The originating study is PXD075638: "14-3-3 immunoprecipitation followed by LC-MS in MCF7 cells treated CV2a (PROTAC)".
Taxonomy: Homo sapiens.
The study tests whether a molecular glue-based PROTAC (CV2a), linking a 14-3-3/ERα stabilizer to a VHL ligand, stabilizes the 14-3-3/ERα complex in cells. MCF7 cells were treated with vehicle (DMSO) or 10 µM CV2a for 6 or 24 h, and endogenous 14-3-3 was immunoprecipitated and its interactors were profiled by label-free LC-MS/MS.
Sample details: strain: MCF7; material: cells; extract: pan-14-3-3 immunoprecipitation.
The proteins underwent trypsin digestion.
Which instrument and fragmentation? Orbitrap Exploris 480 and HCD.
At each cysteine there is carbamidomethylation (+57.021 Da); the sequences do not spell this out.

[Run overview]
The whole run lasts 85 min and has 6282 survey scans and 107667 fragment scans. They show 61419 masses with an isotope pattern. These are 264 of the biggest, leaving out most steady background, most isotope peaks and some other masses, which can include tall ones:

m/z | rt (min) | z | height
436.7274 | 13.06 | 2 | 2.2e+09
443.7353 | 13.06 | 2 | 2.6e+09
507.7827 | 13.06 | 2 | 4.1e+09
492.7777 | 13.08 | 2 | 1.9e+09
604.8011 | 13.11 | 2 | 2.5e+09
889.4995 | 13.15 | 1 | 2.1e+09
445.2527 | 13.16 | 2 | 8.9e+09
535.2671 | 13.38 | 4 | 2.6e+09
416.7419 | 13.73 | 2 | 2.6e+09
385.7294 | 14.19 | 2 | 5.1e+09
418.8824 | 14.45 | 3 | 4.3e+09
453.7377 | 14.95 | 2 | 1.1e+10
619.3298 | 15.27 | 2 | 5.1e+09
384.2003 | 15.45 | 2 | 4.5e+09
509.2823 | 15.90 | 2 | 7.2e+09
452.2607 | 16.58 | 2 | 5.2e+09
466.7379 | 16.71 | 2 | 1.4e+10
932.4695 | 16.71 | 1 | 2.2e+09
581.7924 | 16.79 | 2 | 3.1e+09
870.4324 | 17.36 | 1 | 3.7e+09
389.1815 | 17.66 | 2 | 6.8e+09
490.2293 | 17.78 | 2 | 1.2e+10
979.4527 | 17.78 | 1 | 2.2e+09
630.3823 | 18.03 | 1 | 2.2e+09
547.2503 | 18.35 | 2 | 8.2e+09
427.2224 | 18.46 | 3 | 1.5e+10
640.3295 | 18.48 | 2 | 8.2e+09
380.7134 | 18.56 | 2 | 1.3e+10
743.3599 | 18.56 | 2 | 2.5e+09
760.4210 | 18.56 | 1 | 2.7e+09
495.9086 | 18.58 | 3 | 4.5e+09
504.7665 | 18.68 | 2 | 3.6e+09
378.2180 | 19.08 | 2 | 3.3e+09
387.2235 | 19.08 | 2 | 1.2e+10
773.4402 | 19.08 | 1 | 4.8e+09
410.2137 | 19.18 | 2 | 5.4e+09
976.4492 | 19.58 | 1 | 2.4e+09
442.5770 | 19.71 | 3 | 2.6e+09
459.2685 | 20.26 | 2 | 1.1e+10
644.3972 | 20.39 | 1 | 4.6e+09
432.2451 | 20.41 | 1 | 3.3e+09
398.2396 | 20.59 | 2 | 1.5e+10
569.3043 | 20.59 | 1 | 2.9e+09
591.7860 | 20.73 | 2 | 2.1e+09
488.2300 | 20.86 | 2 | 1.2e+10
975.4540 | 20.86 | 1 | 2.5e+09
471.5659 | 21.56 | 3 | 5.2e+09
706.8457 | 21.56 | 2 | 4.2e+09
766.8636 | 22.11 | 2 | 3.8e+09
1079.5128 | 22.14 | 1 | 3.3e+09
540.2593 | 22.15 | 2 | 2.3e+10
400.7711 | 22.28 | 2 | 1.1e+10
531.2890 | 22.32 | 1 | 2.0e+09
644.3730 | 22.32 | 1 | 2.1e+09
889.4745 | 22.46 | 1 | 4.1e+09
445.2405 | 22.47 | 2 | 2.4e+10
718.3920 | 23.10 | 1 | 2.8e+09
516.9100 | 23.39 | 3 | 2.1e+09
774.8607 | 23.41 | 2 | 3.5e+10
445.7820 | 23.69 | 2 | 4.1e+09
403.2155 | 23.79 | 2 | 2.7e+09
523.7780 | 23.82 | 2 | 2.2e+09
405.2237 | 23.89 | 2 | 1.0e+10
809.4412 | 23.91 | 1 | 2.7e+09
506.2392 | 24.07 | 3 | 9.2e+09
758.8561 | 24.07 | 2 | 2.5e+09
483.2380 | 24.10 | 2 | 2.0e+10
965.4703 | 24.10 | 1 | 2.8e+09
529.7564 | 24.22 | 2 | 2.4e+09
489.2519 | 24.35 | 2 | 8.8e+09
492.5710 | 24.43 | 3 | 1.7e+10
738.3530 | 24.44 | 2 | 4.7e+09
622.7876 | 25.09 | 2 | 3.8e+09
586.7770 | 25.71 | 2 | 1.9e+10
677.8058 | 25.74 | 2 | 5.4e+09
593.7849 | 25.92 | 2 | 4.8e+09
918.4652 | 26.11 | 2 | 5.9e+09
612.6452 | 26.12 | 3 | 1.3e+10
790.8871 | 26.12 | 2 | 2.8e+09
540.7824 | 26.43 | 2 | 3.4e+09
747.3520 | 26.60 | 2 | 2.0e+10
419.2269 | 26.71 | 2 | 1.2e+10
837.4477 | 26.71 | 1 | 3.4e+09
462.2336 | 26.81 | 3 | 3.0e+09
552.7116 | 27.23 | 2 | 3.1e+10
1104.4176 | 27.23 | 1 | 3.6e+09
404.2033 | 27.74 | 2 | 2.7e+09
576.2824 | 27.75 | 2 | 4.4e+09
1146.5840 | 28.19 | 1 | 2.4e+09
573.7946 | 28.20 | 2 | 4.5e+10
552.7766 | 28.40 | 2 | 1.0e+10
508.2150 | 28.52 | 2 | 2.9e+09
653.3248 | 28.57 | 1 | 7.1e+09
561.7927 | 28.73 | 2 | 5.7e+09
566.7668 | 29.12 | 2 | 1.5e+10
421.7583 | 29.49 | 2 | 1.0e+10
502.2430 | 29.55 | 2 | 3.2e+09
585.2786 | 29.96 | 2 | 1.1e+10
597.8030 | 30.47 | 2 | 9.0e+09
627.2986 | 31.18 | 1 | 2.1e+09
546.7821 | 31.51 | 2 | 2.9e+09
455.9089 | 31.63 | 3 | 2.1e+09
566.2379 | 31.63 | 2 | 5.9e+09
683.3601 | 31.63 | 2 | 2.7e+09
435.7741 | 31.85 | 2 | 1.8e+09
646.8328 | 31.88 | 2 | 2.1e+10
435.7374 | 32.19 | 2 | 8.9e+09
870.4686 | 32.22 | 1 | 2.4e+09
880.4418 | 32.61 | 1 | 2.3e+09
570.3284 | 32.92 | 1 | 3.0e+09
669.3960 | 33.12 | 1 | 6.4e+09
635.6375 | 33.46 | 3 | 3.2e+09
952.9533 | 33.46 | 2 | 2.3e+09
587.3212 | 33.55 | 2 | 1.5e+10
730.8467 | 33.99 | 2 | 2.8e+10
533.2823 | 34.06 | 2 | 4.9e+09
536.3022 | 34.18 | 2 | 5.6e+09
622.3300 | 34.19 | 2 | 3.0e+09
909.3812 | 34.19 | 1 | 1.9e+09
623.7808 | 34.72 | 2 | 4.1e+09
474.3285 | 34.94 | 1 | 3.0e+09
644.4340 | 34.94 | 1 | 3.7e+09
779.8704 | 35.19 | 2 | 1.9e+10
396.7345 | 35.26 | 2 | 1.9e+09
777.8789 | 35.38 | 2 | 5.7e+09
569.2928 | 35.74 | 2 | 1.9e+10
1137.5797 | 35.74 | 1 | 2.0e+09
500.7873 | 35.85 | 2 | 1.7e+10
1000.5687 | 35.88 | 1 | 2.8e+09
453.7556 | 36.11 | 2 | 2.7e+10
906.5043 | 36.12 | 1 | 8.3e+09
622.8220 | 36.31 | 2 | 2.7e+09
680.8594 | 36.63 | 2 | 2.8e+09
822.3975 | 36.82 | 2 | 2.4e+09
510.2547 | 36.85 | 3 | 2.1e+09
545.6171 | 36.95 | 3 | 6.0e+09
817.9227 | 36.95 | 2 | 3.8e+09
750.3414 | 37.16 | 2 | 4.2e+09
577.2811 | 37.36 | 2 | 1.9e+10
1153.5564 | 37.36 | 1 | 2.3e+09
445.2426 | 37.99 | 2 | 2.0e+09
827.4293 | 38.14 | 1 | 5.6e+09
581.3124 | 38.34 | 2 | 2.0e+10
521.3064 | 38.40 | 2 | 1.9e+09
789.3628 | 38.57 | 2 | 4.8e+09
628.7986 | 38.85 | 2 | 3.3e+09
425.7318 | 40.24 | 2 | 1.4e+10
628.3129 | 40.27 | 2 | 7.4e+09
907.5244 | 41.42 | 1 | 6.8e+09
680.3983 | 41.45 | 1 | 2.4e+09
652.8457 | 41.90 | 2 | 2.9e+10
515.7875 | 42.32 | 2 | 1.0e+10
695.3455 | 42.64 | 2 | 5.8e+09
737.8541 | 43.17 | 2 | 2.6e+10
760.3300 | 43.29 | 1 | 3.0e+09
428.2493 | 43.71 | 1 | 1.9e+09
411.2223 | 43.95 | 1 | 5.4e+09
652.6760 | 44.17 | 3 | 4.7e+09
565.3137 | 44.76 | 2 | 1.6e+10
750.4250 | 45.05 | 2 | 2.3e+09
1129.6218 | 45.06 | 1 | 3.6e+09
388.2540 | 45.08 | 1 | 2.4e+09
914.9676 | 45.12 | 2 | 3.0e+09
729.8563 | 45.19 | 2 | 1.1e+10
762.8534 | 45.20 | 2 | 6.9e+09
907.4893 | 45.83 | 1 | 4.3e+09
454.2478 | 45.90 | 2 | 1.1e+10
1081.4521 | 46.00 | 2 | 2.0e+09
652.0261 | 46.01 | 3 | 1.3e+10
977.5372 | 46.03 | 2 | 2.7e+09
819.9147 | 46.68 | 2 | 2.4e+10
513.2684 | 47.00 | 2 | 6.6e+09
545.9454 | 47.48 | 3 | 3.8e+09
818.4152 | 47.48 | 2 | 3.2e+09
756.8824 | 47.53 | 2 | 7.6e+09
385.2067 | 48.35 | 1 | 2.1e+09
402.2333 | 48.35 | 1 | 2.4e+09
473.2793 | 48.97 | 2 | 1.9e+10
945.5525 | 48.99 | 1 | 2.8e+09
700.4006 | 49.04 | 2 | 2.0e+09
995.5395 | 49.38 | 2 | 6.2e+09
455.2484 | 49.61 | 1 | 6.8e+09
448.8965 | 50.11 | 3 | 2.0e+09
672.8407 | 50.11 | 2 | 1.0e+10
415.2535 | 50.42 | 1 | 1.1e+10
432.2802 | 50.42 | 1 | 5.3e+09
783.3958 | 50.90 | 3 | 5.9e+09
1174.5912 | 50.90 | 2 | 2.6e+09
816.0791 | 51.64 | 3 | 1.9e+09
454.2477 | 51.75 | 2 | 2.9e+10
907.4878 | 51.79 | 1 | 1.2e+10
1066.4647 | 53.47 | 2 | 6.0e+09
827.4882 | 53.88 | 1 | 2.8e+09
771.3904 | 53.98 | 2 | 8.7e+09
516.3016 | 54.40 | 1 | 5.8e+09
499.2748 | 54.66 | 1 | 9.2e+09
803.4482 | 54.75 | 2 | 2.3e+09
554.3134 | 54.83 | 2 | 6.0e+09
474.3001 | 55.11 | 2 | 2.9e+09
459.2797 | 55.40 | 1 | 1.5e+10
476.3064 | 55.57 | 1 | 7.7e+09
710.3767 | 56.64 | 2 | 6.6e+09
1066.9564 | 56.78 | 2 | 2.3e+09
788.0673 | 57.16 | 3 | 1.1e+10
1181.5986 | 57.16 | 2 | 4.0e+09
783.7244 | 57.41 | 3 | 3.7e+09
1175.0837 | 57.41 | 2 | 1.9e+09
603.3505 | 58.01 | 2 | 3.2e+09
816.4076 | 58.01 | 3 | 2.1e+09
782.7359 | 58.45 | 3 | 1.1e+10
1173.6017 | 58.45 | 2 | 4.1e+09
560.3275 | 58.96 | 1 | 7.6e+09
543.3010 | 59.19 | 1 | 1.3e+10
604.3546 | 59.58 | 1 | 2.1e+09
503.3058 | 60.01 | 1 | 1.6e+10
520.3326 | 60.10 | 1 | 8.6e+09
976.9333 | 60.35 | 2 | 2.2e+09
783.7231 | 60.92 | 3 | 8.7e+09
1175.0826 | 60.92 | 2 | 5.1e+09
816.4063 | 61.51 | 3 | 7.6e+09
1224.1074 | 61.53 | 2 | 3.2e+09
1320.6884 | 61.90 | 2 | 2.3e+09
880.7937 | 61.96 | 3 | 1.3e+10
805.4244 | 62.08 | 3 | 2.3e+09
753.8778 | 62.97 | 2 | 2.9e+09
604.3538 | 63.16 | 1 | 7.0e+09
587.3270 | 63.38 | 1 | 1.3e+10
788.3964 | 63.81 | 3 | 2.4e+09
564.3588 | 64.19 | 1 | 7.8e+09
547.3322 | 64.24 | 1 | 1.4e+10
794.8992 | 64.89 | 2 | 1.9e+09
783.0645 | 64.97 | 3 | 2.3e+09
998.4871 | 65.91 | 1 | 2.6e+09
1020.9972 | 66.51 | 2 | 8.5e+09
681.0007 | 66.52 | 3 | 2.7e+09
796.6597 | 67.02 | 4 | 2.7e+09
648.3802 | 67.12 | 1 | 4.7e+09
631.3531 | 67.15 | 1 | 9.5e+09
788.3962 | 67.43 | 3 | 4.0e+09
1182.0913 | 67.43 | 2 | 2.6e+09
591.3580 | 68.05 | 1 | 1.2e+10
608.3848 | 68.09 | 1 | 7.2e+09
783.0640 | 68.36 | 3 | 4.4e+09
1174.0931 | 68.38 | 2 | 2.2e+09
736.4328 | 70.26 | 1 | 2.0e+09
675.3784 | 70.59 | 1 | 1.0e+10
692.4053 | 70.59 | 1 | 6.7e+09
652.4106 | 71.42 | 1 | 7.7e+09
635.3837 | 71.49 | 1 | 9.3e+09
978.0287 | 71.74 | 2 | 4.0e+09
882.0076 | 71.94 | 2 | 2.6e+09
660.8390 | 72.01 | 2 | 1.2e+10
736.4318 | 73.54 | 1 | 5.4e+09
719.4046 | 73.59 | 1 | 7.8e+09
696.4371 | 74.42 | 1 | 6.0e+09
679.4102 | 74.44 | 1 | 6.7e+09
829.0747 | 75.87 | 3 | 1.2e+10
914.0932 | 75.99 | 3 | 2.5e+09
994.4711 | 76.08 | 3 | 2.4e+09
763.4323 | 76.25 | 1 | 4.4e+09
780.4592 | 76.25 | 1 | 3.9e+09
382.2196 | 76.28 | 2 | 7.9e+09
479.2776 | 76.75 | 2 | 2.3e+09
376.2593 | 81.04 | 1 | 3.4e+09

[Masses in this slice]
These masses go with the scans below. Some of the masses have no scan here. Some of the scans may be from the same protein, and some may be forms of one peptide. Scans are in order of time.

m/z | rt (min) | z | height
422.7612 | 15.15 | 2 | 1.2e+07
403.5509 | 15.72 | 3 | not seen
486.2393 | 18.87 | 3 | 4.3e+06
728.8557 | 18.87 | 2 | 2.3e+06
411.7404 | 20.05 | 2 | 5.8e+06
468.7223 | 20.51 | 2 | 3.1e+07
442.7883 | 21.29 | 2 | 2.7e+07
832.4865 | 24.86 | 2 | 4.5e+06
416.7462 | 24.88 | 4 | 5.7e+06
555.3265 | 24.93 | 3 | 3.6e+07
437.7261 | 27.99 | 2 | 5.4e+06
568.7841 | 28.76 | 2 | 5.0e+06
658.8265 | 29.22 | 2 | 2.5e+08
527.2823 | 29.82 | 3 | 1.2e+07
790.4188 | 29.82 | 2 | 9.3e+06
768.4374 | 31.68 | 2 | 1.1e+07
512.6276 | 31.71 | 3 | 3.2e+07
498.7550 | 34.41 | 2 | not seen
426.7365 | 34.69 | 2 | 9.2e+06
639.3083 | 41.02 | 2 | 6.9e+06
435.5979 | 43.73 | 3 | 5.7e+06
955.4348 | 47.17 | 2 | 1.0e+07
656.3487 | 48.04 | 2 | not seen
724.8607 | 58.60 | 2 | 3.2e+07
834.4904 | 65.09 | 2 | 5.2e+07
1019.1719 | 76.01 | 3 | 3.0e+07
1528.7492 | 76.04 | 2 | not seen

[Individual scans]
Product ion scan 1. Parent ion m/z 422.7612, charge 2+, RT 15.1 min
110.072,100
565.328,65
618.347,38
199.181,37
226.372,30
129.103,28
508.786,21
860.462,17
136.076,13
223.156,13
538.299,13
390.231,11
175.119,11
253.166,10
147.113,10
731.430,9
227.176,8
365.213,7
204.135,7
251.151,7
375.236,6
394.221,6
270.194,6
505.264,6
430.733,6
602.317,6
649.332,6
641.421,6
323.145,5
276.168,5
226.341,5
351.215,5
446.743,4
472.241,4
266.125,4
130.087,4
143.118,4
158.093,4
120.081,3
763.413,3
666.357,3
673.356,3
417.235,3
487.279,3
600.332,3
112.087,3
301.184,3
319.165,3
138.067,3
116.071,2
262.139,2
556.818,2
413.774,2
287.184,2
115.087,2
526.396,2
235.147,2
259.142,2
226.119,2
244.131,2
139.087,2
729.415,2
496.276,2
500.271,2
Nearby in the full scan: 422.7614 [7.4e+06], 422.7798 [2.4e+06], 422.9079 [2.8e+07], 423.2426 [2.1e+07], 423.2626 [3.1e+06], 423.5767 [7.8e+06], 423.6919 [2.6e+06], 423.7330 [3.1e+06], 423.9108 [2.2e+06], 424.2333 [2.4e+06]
Suggested sequence: LILDKDK
Chance of being right: 98%
Peak labels: 129.103 y1-H2O+, 130.087 y1-NH3+, 147.113 y1+, 199.181 a2+, 227.176 b2+, 244.131 y2-H2O+, 262.139 y2+, 472.241 internal LDKD, 505.264 y4+, 600.332 y5-H2O+, 618.347 y5+, 731.430 y6+
Another precursor seems to contribute: HLRPPQYVTR [z=3] - 175.119 y1+, 251.151 b2+, 276.168 y2+, 375.236 y3+, 538.299 y4+, 666.357 y5+, 729.415 b6+, 763.413 y6+, 860.462 y7+

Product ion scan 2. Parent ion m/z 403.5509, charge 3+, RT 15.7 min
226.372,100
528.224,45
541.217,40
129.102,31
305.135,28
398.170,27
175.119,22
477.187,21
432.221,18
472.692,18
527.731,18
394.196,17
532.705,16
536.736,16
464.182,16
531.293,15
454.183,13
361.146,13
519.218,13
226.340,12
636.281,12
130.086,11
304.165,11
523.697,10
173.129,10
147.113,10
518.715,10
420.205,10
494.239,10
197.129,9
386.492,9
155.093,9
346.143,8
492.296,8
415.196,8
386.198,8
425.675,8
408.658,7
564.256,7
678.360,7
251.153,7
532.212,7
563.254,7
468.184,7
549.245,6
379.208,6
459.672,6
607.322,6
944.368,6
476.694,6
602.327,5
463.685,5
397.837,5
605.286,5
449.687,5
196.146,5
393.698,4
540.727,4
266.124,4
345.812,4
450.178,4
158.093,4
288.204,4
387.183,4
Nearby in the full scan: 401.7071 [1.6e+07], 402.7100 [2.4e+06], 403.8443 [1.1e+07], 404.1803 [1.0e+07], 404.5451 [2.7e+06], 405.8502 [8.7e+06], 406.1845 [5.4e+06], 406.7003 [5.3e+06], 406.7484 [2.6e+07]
Suggested sequence: LHQDLAVQER
Chance of being right: 90%
Peak labels: 158.093 y1-NH3+, 175.119 y1+, 251.153 b2+, 304.165 y2+, 379.208 b3+, 415.196 y3-NH3+, 432.221 y3+, 494.239 b4+, 531.293 y4+, 602.327 y5+, 607.322 b5+, 678.360 b6+

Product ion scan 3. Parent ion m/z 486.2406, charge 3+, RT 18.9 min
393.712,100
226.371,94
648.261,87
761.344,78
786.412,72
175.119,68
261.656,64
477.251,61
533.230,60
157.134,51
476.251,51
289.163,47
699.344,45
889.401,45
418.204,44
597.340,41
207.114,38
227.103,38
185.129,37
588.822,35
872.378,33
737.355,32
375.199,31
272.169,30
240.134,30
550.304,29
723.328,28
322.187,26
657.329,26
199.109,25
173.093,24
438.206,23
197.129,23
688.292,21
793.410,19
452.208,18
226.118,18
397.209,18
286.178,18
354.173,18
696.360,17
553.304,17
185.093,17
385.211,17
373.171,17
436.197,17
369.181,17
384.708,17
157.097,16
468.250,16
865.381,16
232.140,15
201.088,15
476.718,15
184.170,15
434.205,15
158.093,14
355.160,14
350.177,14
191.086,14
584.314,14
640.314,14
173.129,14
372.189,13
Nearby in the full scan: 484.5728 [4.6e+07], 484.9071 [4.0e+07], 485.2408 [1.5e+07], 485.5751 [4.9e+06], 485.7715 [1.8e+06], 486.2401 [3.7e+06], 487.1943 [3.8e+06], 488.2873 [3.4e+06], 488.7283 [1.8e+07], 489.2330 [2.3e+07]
Suggested sequence: EKNPVQLDDEGGR
Chance of being right: 99%
Peak labels: 158.093 y1-NH3+, 175.119 y1+, 226.118 b4-H2O++, 232.140 y2+, 240.134 b2-H2O+, 289.163 y3+, 354.173 b3-H2O+, 355.160 b3-NH3+, 372.189 b3+, 418.204 y4+, 436.197 y8-H2O++, 452.208 b4-NH3+, 533.230 y5+, 550.304 b5-H2O+, 648.261 y6+, 696.360 b6+, 761.344 y7+, 872.378 y8-NH3+, 889.401 y8+

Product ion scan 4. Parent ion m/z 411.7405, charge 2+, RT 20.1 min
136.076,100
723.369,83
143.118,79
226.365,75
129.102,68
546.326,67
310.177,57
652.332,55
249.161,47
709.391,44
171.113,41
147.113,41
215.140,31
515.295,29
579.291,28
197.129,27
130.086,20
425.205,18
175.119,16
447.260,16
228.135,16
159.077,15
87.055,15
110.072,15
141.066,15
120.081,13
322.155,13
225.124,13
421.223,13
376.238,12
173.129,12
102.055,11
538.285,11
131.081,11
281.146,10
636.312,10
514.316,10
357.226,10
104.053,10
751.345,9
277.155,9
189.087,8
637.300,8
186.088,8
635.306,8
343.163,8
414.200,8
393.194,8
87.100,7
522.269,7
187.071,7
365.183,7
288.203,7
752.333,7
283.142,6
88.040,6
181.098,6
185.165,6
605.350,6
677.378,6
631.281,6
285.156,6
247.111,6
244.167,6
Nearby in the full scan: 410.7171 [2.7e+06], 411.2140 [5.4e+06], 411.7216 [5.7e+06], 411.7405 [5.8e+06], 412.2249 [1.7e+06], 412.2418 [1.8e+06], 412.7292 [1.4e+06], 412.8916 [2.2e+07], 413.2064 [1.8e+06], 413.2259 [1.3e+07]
Suggested sequence: LYVNSVK
Chance of being right: 95%
Peak labels: 87.055 imm(N), 129.102 y1-H2O+, 130.086 y1-NH3+, 136.076 imm(Y), 147.113 y1+, 249.161 a2+, 277.155 b2+, 447.260 y4+, 546.326 y5+, 709.391 y6+

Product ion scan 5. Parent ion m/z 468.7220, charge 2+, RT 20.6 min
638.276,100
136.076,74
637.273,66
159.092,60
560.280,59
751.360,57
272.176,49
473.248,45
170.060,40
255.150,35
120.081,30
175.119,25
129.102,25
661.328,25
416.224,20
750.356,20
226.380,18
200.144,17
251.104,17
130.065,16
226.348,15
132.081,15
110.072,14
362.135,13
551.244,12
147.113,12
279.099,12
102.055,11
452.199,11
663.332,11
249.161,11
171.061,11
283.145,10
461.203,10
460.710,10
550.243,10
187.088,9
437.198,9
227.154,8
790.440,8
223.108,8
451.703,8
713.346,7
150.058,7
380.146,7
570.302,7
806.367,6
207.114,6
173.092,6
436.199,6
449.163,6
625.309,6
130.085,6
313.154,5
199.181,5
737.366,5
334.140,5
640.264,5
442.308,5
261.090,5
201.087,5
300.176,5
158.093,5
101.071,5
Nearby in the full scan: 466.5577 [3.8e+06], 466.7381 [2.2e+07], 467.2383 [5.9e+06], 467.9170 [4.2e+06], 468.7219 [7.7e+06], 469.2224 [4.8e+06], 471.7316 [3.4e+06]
Suggested sequence: WLSNTCR
Chance of being right: 85%
Competing matches: something else, probability 15%
Peak labels: 158.093 y1-NH3+, 159.092 imm(W), 175.119 y1+, 272.176 a2+, 300.176 b2+, 436.199 y3+, 550.243 y4+, 637.273 y5+, 750.356 y6+

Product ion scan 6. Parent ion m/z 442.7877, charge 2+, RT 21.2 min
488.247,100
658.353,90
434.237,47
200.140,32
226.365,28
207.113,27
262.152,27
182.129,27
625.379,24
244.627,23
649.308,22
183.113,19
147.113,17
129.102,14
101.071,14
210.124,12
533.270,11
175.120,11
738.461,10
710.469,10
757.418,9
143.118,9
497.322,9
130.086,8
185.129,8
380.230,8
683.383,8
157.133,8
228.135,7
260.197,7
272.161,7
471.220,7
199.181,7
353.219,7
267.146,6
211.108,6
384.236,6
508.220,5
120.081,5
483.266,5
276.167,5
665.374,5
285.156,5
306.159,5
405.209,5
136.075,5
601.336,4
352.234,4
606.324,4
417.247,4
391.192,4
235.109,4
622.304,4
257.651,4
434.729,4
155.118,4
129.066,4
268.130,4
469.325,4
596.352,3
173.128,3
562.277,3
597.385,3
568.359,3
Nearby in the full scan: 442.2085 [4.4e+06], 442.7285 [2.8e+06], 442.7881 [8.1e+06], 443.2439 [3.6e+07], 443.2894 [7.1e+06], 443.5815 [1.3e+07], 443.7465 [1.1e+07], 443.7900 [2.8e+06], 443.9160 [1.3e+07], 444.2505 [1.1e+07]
Suggested sequence: QVRIQLK
Chance of being right: 95%
Peak labels: 101.071 a1+, 129.102 y1-H2O+, 130.086 y1-NH3+, 147.113 y1+, 200.140 a2+, 210.124 b2-H2O+, 211.108 b2-NH3+, 228.135 b2+, 260.197 y2+, 384.236 b3+, 469.325 a4+, 497.322 b4+, 597.385 a5+, 625.379 b5+, 710.469 a6+, 738.461 b6+
Another precursor seems to contribute: QVGLPESR [z=2] - 175.120 y1+, 262.152 y2+, 285.156 b3+, 391.192 y3+, 488.247 y4+, 601.336 y5+, 658.353 y6+, 757.418 y7+

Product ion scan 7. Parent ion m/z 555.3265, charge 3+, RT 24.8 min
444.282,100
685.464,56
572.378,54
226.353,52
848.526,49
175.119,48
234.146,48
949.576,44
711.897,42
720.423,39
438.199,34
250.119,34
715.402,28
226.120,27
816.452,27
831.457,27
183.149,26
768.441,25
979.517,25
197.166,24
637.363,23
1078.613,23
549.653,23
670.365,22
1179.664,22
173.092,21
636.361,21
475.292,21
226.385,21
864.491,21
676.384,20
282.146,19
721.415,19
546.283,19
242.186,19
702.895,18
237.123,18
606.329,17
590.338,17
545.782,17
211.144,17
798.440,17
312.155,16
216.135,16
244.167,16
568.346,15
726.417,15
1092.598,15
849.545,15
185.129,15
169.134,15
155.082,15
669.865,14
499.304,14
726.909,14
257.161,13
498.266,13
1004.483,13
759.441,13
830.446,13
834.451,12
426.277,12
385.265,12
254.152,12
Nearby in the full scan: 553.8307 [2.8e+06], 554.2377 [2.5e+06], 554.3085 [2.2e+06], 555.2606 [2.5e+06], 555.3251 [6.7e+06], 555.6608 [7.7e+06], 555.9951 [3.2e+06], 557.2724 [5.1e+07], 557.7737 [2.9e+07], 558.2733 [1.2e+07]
Suggested sequence: KLATATETYIKPISK
Chance of being right: 99%
Peak labels: 155.082 internal AT-H2O, 173.092 internal AT, 183.149 internal PI-CO, 185.129 internal LA, 211.144 internal PI, 216.135 y2-H2O+, 234.146 y2+, 242.186 b2+, 426.277 y4-H2O+, 444.282 y4+, 475.292 y8++, 549.653 precursor-NH3+++, 568.346 b6-H2O+, 572.378 y5+, 590.338 y10++, 676.384 y12++, 685.464 y6+, 702.895 y13-H2O++, 711.897 y13++, 715.402 b7+, 759.441 b14++, 768.441 y14++, 798.440 b8-H2O+, 816.452 b8+, 848.526 y7+, 949.576 y8+, 979.517 b9+, 1078.613 y9+, 1092.598 b10+, 1179.664 y10+

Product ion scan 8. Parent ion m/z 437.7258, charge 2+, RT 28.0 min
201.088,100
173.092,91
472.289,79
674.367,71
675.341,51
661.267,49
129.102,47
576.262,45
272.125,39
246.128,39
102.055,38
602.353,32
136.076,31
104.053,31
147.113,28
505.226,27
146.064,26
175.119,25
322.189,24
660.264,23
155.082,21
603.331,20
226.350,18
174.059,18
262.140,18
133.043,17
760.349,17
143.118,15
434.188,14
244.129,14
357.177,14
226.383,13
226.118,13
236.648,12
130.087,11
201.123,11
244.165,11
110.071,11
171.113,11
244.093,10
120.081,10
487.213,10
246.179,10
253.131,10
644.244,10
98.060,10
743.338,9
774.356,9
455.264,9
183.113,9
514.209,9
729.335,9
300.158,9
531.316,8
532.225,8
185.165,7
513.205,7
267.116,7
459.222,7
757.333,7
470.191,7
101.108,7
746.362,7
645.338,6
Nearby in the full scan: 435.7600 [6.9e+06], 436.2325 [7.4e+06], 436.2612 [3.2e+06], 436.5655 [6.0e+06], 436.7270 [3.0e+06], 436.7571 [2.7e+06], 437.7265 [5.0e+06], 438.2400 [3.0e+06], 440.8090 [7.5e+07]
Suggested sequence: AEAMPSLR
Chance of being right: 95%
Peak labels: 102.055 imm(E), 104.053 imm(M), 173.092 a2+, 175.119 y1+, 201.088 b2+, 236.648 y4++, 244.129 a3+, 272.125 b3+, 455.264 y4-NH3+, 472.289 y4+, 603.331 y5+, 674.367 y6+

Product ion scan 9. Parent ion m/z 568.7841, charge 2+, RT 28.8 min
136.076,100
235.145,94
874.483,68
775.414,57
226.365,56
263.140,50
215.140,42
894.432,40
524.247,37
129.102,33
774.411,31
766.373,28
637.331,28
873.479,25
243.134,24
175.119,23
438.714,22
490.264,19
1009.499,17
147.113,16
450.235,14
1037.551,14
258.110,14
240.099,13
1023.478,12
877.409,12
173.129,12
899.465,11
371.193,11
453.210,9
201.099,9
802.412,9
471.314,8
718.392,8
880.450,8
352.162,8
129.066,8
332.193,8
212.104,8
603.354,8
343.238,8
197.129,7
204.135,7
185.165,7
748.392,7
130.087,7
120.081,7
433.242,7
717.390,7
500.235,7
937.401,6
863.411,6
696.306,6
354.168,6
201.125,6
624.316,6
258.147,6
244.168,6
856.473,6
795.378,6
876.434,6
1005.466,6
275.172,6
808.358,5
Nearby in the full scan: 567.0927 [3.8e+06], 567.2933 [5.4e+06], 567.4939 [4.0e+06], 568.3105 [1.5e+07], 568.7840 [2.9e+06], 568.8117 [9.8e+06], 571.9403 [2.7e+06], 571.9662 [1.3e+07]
Suggested sequence: QELEAVYER
Chance of being right: 50%
Competing matches: LEQDEYALR, probability 20%; something else, probability 30%
More than one peptide fits the precursor and some of the fragments.
Peak labels (first sequence): 136.076 imm(Y), 175.119 y1+, 240.099 b2-H2O+, 258.110 b2+, 354.168 b3-NH3+, 371.193 b3+, 500.235 b4+, 637.331 y5+, 766.373 y6+

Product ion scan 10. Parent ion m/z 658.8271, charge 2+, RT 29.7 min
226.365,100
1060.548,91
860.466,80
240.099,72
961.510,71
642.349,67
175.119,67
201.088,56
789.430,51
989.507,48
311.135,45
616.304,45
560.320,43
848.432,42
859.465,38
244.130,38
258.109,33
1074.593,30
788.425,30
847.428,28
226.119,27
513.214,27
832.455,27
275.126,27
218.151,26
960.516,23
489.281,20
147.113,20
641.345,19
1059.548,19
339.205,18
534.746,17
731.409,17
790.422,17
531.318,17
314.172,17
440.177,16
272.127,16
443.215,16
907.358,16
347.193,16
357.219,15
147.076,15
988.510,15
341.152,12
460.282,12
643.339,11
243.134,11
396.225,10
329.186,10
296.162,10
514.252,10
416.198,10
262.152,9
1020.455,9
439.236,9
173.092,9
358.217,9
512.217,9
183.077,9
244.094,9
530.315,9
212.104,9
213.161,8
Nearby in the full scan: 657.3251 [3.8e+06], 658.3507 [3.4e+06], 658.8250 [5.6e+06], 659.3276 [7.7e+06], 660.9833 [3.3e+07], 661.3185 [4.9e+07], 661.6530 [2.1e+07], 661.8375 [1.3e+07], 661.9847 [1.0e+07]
Suggested sequence: unidentified

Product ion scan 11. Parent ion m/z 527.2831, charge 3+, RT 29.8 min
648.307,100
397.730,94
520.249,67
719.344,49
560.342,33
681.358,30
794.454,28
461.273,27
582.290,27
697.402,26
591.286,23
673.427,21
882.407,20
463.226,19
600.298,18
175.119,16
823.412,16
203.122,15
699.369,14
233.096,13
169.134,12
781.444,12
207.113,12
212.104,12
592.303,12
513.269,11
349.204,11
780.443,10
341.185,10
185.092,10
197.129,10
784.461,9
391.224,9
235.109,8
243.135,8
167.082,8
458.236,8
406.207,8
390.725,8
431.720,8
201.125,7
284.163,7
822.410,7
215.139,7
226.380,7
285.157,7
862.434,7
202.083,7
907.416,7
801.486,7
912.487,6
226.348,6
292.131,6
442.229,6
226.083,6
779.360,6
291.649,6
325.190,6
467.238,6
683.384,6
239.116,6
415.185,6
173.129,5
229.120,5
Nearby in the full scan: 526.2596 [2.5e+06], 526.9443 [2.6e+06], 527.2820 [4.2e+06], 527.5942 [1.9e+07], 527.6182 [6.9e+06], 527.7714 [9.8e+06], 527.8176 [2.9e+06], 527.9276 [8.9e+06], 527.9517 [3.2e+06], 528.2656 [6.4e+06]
Suggested sequence: YKQETEQLVSNLK
Chance of being right: 90%
Peak labels: 461.273 y4+, 560.342 y5+, 673.427 y6+, 779.360 b6+, 784.461 y7-NH3+, 801.486 y7+, 907.416 b7+

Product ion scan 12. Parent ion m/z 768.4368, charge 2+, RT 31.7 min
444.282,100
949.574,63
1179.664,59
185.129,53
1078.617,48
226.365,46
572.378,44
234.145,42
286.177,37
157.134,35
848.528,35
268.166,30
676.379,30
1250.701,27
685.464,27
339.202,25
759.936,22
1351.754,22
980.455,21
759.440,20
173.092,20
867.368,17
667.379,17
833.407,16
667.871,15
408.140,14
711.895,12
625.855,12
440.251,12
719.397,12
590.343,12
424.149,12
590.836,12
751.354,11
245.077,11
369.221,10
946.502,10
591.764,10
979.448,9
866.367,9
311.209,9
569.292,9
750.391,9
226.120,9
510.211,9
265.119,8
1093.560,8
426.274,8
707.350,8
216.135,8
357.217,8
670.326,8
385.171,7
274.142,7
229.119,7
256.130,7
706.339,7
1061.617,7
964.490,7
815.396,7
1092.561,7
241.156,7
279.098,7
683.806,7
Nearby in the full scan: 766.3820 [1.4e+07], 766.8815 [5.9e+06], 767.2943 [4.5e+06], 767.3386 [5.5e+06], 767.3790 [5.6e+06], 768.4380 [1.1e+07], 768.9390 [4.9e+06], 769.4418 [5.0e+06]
Compared with scan 7, the neutral mass is about 128.10 Da lighter. Recurring here: scan 7's y5+, y6+, y7+, y8+, y9+, y10+, y12++ and y13++.
Suggested sequence: LATATETYIKPISK
Chance of being right: 99%
Peak labels: 157.134 a2+, 173.092 internal AT, 185.129 b2+, 216.135 y2-H2O+, 234.145 y2+, 256.130 internal TAT-H2O, 265.119 internal TY, 268.166 b3-H2O+, 274.142 internal TAT, 286.177 b3+, 339.202 b4-H2O+, 357.217 b4+, 426.274 y4-H2O+, 440.251 b5-H2O+, 444.282 y4+, 569.292 b6-H2O+, 572.378 y5+, 625.855 y11++, 667.379 y12-H2O++, 667.871 y12-NH3++, 676.379 y12++, 685.464 y6+, 711.895 y13++, 759.440 precursor-H2O++, 759.936 precursor-H2O++ isotope, 833.407 b8-H2O+, 848.528 y7+, 949.574 y8+, 1078.617 y9+, 1179.664 y10+, 1250.701 y11+, 1351.754 y12+

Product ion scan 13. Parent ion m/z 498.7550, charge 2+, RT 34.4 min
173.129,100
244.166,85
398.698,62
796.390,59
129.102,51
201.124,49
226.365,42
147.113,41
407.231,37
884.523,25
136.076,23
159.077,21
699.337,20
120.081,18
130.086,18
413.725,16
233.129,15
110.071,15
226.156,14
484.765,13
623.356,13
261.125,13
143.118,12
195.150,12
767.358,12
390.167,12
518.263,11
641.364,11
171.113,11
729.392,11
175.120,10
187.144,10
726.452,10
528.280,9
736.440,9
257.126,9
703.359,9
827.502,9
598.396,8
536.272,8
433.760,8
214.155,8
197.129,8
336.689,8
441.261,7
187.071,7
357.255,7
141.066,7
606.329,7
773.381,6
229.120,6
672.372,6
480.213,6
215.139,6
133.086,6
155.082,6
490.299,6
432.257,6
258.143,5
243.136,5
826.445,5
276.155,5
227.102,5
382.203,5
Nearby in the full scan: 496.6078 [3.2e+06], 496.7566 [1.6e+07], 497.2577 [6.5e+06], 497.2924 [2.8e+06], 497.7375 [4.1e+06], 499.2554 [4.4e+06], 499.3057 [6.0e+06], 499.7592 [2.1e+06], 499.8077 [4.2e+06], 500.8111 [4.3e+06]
Suggested sequence: SLPYEPYK
Chance of being right: 98%
Peak labels: 129.102 y1-H2O+, 130.086 y1-NH3+, 136.076 imm(Y), 147.113 y1+, 173.129 a2+, 201.124 b2+, 390.167 internal PYE, 398.698 y6++, 407.231 y3+, 518.263 y4-H2O+, 536.272 y4+, 699.337 y5+, 796.390 y6+
Another precursor seems to contribute: LGTQQLIPK [z=2] - 171.113 b2+, 244.166 y2+, 528.280 b5+, 598.396 y5+, 641.364 b6+, 726.452 y6+, 827.502 y7+, 884.523 y8+

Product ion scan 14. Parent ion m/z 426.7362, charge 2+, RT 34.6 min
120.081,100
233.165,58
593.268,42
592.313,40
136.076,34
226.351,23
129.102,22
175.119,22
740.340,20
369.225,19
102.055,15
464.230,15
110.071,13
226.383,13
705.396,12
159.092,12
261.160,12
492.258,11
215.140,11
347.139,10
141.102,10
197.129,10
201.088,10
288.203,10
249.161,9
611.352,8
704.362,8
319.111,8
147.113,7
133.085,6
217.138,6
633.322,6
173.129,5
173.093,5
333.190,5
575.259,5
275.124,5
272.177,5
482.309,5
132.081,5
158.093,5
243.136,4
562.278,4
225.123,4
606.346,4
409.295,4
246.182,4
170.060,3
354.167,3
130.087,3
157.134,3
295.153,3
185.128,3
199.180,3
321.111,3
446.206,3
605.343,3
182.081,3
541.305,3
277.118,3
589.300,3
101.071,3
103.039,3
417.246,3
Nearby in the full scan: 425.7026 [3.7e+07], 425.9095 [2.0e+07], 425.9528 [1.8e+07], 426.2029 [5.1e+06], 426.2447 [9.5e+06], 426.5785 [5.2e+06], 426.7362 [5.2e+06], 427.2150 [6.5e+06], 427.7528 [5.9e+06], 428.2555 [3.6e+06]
Suggested sequence: FLGSMAVK
Chance of being right: 95%
Peak labels: 120.081 imm(F), 129.102 y1-H2O+, 130.087 y1-NH3+, 147.113 y1+, 233.165 a2+, 246.182 y2+, 261.160 b2+, 347.139 internal GSMA, 592.313 y6+, 705.396 y7+

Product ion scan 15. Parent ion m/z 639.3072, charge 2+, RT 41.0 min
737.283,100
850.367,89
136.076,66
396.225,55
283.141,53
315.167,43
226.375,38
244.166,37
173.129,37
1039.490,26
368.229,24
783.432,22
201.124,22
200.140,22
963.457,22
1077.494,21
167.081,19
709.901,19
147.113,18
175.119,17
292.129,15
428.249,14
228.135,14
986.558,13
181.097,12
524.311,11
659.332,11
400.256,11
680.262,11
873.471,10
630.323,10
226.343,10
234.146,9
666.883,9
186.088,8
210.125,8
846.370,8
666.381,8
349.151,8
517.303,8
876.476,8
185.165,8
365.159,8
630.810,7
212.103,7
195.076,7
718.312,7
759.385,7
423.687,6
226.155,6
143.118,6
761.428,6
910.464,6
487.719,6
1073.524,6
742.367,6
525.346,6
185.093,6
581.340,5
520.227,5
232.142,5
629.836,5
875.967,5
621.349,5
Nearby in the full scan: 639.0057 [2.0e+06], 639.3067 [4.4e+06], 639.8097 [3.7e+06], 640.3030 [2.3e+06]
Suggested sequence: SLNILGCCQGR
Chance of being right: 99%
Peak labels: 173.129 a2+, 175.119 y1+, 201.124 b2+, 232.142 y2+, 315.167 b3+, 400.256 a4+, 428.249 b4+, 520.227 y4+, 524.311 b5-NH3+, 680.262 y5+, 737.283 y6+, 850.367 y7+, 963.457 y8+, 1077.494 y9+

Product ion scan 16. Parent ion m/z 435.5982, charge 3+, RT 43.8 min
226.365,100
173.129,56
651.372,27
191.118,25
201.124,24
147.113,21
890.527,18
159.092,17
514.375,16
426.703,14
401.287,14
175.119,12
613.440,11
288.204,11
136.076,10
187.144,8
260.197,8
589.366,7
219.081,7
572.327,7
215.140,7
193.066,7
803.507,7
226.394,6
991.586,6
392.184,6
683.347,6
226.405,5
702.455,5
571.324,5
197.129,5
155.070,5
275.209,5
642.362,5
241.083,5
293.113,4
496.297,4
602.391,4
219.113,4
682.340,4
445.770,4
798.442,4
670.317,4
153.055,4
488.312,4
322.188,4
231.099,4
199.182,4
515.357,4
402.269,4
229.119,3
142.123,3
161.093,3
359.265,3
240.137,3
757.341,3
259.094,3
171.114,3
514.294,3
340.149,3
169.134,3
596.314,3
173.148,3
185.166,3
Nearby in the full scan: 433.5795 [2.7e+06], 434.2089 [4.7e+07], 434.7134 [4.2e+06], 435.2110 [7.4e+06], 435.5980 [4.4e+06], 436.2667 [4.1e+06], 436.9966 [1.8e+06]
Suggested sequence: SLLTSTINSIKK
Chance of being right: 99%
Peak labels: 147.113 y1+, 173.129 a2+, 201.124 b2+, 275.209 y2+, 445.770 y8++, 496.297 y9++, 571.324 b11-NH3++, 589.366 y5+, 702.455 y6+, 803.507 y7+, 890.527 y8+, 991.586 y9+

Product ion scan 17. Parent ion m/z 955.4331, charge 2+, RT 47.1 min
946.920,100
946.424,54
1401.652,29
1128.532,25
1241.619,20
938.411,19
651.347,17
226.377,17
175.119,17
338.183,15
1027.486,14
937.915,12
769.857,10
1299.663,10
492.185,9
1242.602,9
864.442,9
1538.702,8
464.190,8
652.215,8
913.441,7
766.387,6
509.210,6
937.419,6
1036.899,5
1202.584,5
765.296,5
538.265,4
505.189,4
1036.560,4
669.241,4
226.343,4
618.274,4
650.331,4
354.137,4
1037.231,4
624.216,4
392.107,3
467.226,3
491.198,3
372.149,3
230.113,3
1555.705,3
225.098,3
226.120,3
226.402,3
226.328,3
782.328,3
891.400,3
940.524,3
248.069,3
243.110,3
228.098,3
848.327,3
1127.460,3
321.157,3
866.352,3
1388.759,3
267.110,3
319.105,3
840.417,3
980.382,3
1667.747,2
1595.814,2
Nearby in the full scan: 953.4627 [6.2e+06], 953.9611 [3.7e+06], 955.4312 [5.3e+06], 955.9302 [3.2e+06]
Suggested sequence: QNEHCLTNFDLAEYR
Chance of being right: 99%
Peak labels: 175.119 y1+, 225.098 b2-H2O+, 243.110 b2+, 267.110 internal EH, 321.157 y2-NH3+, 338.183 y2+, 354.137 b3-H2O+, 372.149 b3+, 467.226 y3+, 491.198 b4-H2O+, 492.185 b4-NH3+, 509.210 b4+, 538.265 y4+, 651.347 y5+, 652.215 b5-NH3+, 669.241 b5+, 765.296 b6-NH3+, 769.857 y12++, 782.328 b6+, 866.352 b7-NH3+, 891.400 y14++, 913.441 y7+, 946.424 precursor-H2O++, 946.920 precursor-NH3++, 980.382 b8-NH3+, 1027.486 y8+, 1127.460 b9-NH3+, 1128.532 y9+, 1241.619 y10+, 1401.652 y11+, 1538.702 y12+, 1667.747 y13+

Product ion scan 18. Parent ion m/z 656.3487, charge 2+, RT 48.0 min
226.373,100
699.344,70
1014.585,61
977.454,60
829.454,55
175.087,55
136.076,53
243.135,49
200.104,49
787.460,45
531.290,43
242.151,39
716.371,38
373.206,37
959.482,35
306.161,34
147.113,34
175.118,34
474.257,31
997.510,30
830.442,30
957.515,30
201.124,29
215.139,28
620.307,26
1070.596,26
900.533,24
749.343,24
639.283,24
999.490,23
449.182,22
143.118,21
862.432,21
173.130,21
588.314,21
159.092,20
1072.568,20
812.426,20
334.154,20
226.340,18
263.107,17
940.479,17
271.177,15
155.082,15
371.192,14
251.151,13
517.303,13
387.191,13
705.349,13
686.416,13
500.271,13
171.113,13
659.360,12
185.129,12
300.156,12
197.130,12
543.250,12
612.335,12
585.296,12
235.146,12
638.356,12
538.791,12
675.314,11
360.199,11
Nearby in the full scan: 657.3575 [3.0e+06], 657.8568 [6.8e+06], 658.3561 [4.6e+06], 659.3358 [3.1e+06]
Suggested sequence: SADLLLPPGDTGR
Chance of being right: 90%
Peak labels: 175.118 y1+, 387.191 b4+, 500.271 b5+, 699.344 y7+, 812.426 y8+
Another precursor seems to contribute: LELQLQEVQGR [z=2] - 243.135 b2+, 360.199 y3+, 588.314 y5+, 716.371 y6+, 829.454 y7+, 957.515 y8+, 1070.596 y9+

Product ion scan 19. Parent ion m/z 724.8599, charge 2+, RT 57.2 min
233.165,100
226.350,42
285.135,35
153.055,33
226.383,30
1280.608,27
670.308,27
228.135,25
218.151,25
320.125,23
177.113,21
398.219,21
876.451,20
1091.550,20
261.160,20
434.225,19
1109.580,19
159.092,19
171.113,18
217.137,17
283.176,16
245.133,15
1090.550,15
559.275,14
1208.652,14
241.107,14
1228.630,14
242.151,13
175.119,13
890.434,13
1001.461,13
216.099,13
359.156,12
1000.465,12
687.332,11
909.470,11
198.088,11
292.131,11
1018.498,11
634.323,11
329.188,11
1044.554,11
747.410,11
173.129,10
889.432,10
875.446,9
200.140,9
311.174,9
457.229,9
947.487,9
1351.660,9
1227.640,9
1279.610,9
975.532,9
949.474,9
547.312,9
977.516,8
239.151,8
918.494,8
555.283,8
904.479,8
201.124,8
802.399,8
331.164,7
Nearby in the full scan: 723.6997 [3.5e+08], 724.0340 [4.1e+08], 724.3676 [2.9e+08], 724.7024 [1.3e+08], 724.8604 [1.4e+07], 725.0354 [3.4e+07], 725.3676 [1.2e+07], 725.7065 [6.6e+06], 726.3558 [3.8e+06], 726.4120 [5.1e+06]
Suggested sequence: none found

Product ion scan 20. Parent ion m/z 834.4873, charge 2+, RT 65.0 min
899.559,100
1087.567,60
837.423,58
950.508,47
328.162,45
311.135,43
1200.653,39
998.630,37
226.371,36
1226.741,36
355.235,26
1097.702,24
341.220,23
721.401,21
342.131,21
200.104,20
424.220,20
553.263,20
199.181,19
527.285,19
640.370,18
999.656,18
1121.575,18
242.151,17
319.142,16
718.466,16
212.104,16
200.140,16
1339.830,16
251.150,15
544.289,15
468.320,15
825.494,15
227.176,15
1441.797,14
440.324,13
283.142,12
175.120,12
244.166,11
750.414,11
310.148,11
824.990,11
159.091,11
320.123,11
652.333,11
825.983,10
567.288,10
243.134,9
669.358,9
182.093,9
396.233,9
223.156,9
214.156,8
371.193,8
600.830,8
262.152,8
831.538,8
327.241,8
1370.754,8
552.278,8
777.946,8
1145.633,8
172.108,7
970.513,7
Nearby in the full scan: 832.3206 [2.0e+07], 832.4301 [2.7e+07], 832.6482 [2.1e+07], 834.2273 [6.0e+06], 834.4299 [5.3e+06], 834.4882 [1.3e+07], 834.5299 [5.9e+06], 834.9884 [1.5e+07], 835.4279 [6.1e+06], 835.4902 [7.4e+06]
Suggested sequence: ILAGILHLGNVGFTSR
Chance of being right: 99%
Peak labels: 175.120 y1+, 199.181 a2+, 227.176 b2+, 242.151 internal LAG, 262.152 y2+, 327.241 a4+, 355.235 b4+, 440.324 a5+, 468.320 b5+, 544.289 y10++, 567.288 y5+, 600.830 y11++, 718.466 b7+, 721.401 y14++, 777.946 y15++, 837.423 y8+, 950.508 y9+, 1087.567 y10+, 1200.653 y11+, 1370.754 y13+, 1441.797 y14+
Another precursor seems to contribute: QAQIEVVPSASALIIK [z=2] - 200.104 b2+, 328.162 b3+, 669.358 b6+, 899.559 y9+, 998.630 y10+, 1097.702 y11+, 1226.741 y12+, 1339.830 y13+

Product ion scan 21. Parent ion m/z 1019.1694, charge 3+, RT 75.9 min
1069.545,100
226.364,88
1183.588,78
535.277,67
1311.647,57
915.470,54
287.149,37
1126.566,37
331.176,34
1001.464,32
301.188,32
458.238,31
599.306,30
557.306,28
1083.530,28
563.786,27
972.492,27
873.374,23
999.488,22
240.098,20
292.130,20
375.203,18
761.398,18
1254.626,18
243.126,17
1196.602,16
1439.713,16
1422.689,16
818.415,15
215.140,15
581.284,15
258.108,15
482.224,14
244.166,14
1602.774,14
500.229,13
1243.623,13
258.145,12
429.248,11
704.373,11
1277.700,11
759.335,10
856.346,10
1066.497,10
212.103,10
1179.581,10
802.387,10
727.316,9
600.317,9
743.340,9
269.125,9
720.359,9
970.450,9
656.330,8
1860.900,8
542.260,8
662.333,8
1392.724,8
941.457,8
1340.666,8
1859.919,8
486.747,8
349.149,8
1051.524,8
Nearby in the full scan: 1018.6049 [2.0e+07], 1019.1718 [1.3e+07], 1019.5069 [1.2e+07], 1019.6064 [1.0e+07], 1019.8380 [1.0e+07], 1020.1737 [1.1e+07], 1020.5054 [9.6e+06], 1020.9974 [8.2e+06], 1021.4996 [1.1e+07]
Suggested sequence: ELEQVCNPIISGLYQGAGGPGPGGFGAQGPK
Chance of being right: 99%
Peak labels: 212.103 internal NP, 215.140 a2+, 240.098 internal EQ-H2O, 244.166 y2+, 258.108 internal EQ, 258.145 internal ISG, 269.125 internal GGPG, 292.130 internal YQ, 301.188 y3+, 349.149 internal YQG, 429.248 y4+, 458.238 y10++, 482.224 b4-H2O+, 486.747 y11++, 535.277 y12++, 557.306 y6+, 563.786 y13++, 599.306 b5+, 656.330 y16++, 704.373 y7+, 720.359 y17++, 759.335 b6+, 761.398 y8+, 818.415 y9+, 856.346 b7-NH3+, 873.374 b7+, 915.470 y10+, 972.492 y11+, 1066.497 b9-NH3+, 1069.545 y12+, 1083.530 b9+, 1126.566 y13+, 1179.581 b10-NH3+, 1183.588 y14+, 1196.602 b10+, 1254.626 y15+, 1311.647 y16+, 1340.666 b12+, 1422.689 y17-NH3+, 1439.713 y17+, 1602.774 y18+, 1859.919 y21+

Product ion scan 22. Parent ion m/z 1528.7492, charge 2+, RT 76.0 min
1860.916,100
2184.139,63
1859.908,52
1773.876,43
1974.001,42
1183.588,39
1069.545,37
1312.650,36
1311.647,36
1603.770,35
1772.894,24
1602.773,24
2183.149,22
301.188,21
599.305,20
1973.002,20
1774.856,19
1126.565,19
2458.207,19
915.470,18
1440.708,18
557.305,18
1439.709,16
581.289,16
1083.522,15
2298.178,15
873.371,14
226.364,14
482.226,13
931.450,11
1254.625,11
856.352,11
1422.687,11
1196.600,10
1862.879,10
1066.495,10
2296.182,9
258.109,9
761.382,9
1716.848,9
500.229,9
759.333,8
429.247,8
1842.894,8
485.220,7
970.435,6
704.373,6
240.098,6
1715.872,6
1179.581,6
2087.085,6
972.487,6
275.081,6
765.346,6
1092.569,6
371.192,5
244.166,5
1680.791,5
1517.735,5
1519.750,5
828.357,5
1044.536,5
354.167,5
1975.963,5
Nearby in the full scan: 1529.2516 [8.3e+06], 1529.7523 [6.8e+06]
Suggested sequence: ELEQVCNPIISGLYQ[+0.9840]GAGGPGPGGFGAQGPK
Chance of being right: 50%
Competing matches: ELEQVCNPIISGLYQGAGGPGPGGFGAQGPK as its M+1 isotope, probability 30%; something else, probability 20%
A deamidated peptide is hard to tell from a heavier isotope of the unmodified one.
Peak labels (first sequence): 240.098 internal EQ-H2O, 244.166 y2+, 258.109 internal EQ, 275.081 internal CN, 301.188 y3+, 354.167 b3-H2O+, 371.192 internal LEQ, 429.247 y4+, 482.226 b4-H2O+, 485.220 internal CNPI, 500.229 b4+, 557.305 y6+, 581.289 b5-H2O+, 599.305 b5+, 704.373 y7+, 759.333 b6+, 761.382 y8+, 856.352 b7-NH3+, 873.371 b7+, 915.470 y10+, 970.435 b8+, 972.487 y11+, 1066.495 b9-NH3+, 1069.545 y12+, 1083.522 b9+, 1092.569 y24++, 1126.565 y13+, 1179.581 b10-NH3+, 1183.588 y14+, 1196.600 b10+, 1254.625 y15+, 1311.647 y16+, 1312.650 y16+ isotope, 1440.708 y17+, 1519.750 precursor-H2O++, 1603.770 y18+, 1716.848 y19+, 1773.876 y20+, 1842.894 y21-H2O+, 1860.916 y21+, 1974.001 y22+, 2087.085 y23+, 2184.139 y24+, 2298.178 y25+, 2458.207 y26+

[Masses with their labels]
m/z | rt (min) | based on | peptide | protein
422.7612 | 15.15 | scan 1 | LILDKDK | MYO5A
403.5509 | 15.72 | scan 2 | LHQDLAVQER | RASSF7
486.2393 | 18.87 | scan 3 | EKNPVQLDDEGGR | ITPR2
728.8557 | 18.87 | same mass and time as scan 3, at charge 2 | EKNPVQLDDEGGR | ITPR2
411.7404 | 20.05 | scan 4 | LYVNSVK | TIAM1
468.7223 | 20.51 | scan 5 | WLSNTCR | MYO5A (or a close relative)
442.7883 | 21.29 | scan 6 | QVRIQLK | MINK1 (or a close relative)
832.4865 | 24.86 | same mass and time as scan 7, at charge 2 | KLATATETYIKPISK | MYO5A
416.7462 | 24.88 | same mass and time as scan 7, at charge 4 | KLATATETYIKPISK | MYO5A
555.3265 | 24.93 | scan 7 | KLATATETYIKPISK | MYO5A
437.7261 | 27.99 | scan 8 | AEAMPSLR | MACIR
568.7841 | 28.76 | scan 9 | QELEAVYER (uncertain) | COG4, if the peptide is right
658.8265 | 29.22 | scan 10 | unlabelled | -
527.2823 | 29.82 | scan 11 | YKQETEQLVSNLK | MYO5A
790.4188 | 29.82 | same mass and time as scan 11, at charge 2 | YKQETEQLVSNLK | MYO5A
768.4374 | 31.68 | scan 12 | LATATETYIKPISK | MYO5A
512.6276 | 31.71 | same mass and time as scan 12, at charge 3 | LATATETYIKPISK | MYO5A
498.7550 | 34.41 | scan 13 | SLPYEPYK | MACIR
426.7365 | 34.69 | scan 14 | FLGSMAVK | APPL2
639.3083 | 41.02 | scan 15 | SLNILGCCQGR | VPS45
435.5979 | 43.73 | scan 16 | SLLTSTINSIKK | MYO5A
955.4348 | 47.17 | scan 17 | QNEHCLTNFDLAEYR | MYO5A
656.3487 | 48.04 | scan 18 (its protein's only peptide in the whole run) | SADLLLPPGDTGR | ANKS1A (rests on one peptide)
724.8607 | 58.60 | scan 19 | unlabelled | -
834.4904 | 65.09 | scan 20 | ILAGILHLGNVGFTSR | MYO5A
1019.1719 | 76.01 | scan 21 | ELEQVCNPIISGLYQGAGGPGPGGFGAQGPK | HSPA1A
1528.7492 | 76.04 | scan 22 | ELEQVCNPIISGLYQ[+0.9840]GAGGPGPGGFGAQGPK (only a guess) | HSPA1A, if the peptide is right

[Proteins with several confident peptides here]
- Scans 1, 5, 7, 11, 12, 16, 17 and 20: 8 peptides of Unconventional myosin-Va (MYO5A, Q9Y4I1). These scans cover residues 328-343, 379-393, 734-740, 1016-1028, 1531-1542, 1557-1563 and 1585-1599 of its 1855 residues. 1 of the peptides could also come from a close relative.
- Scans 8 and 13: 2 peptides of Macrophage immunometabolism regulator (MACIR, Q96GV9). These scans cover residues 85-92 and 140-147 of its 206 residues.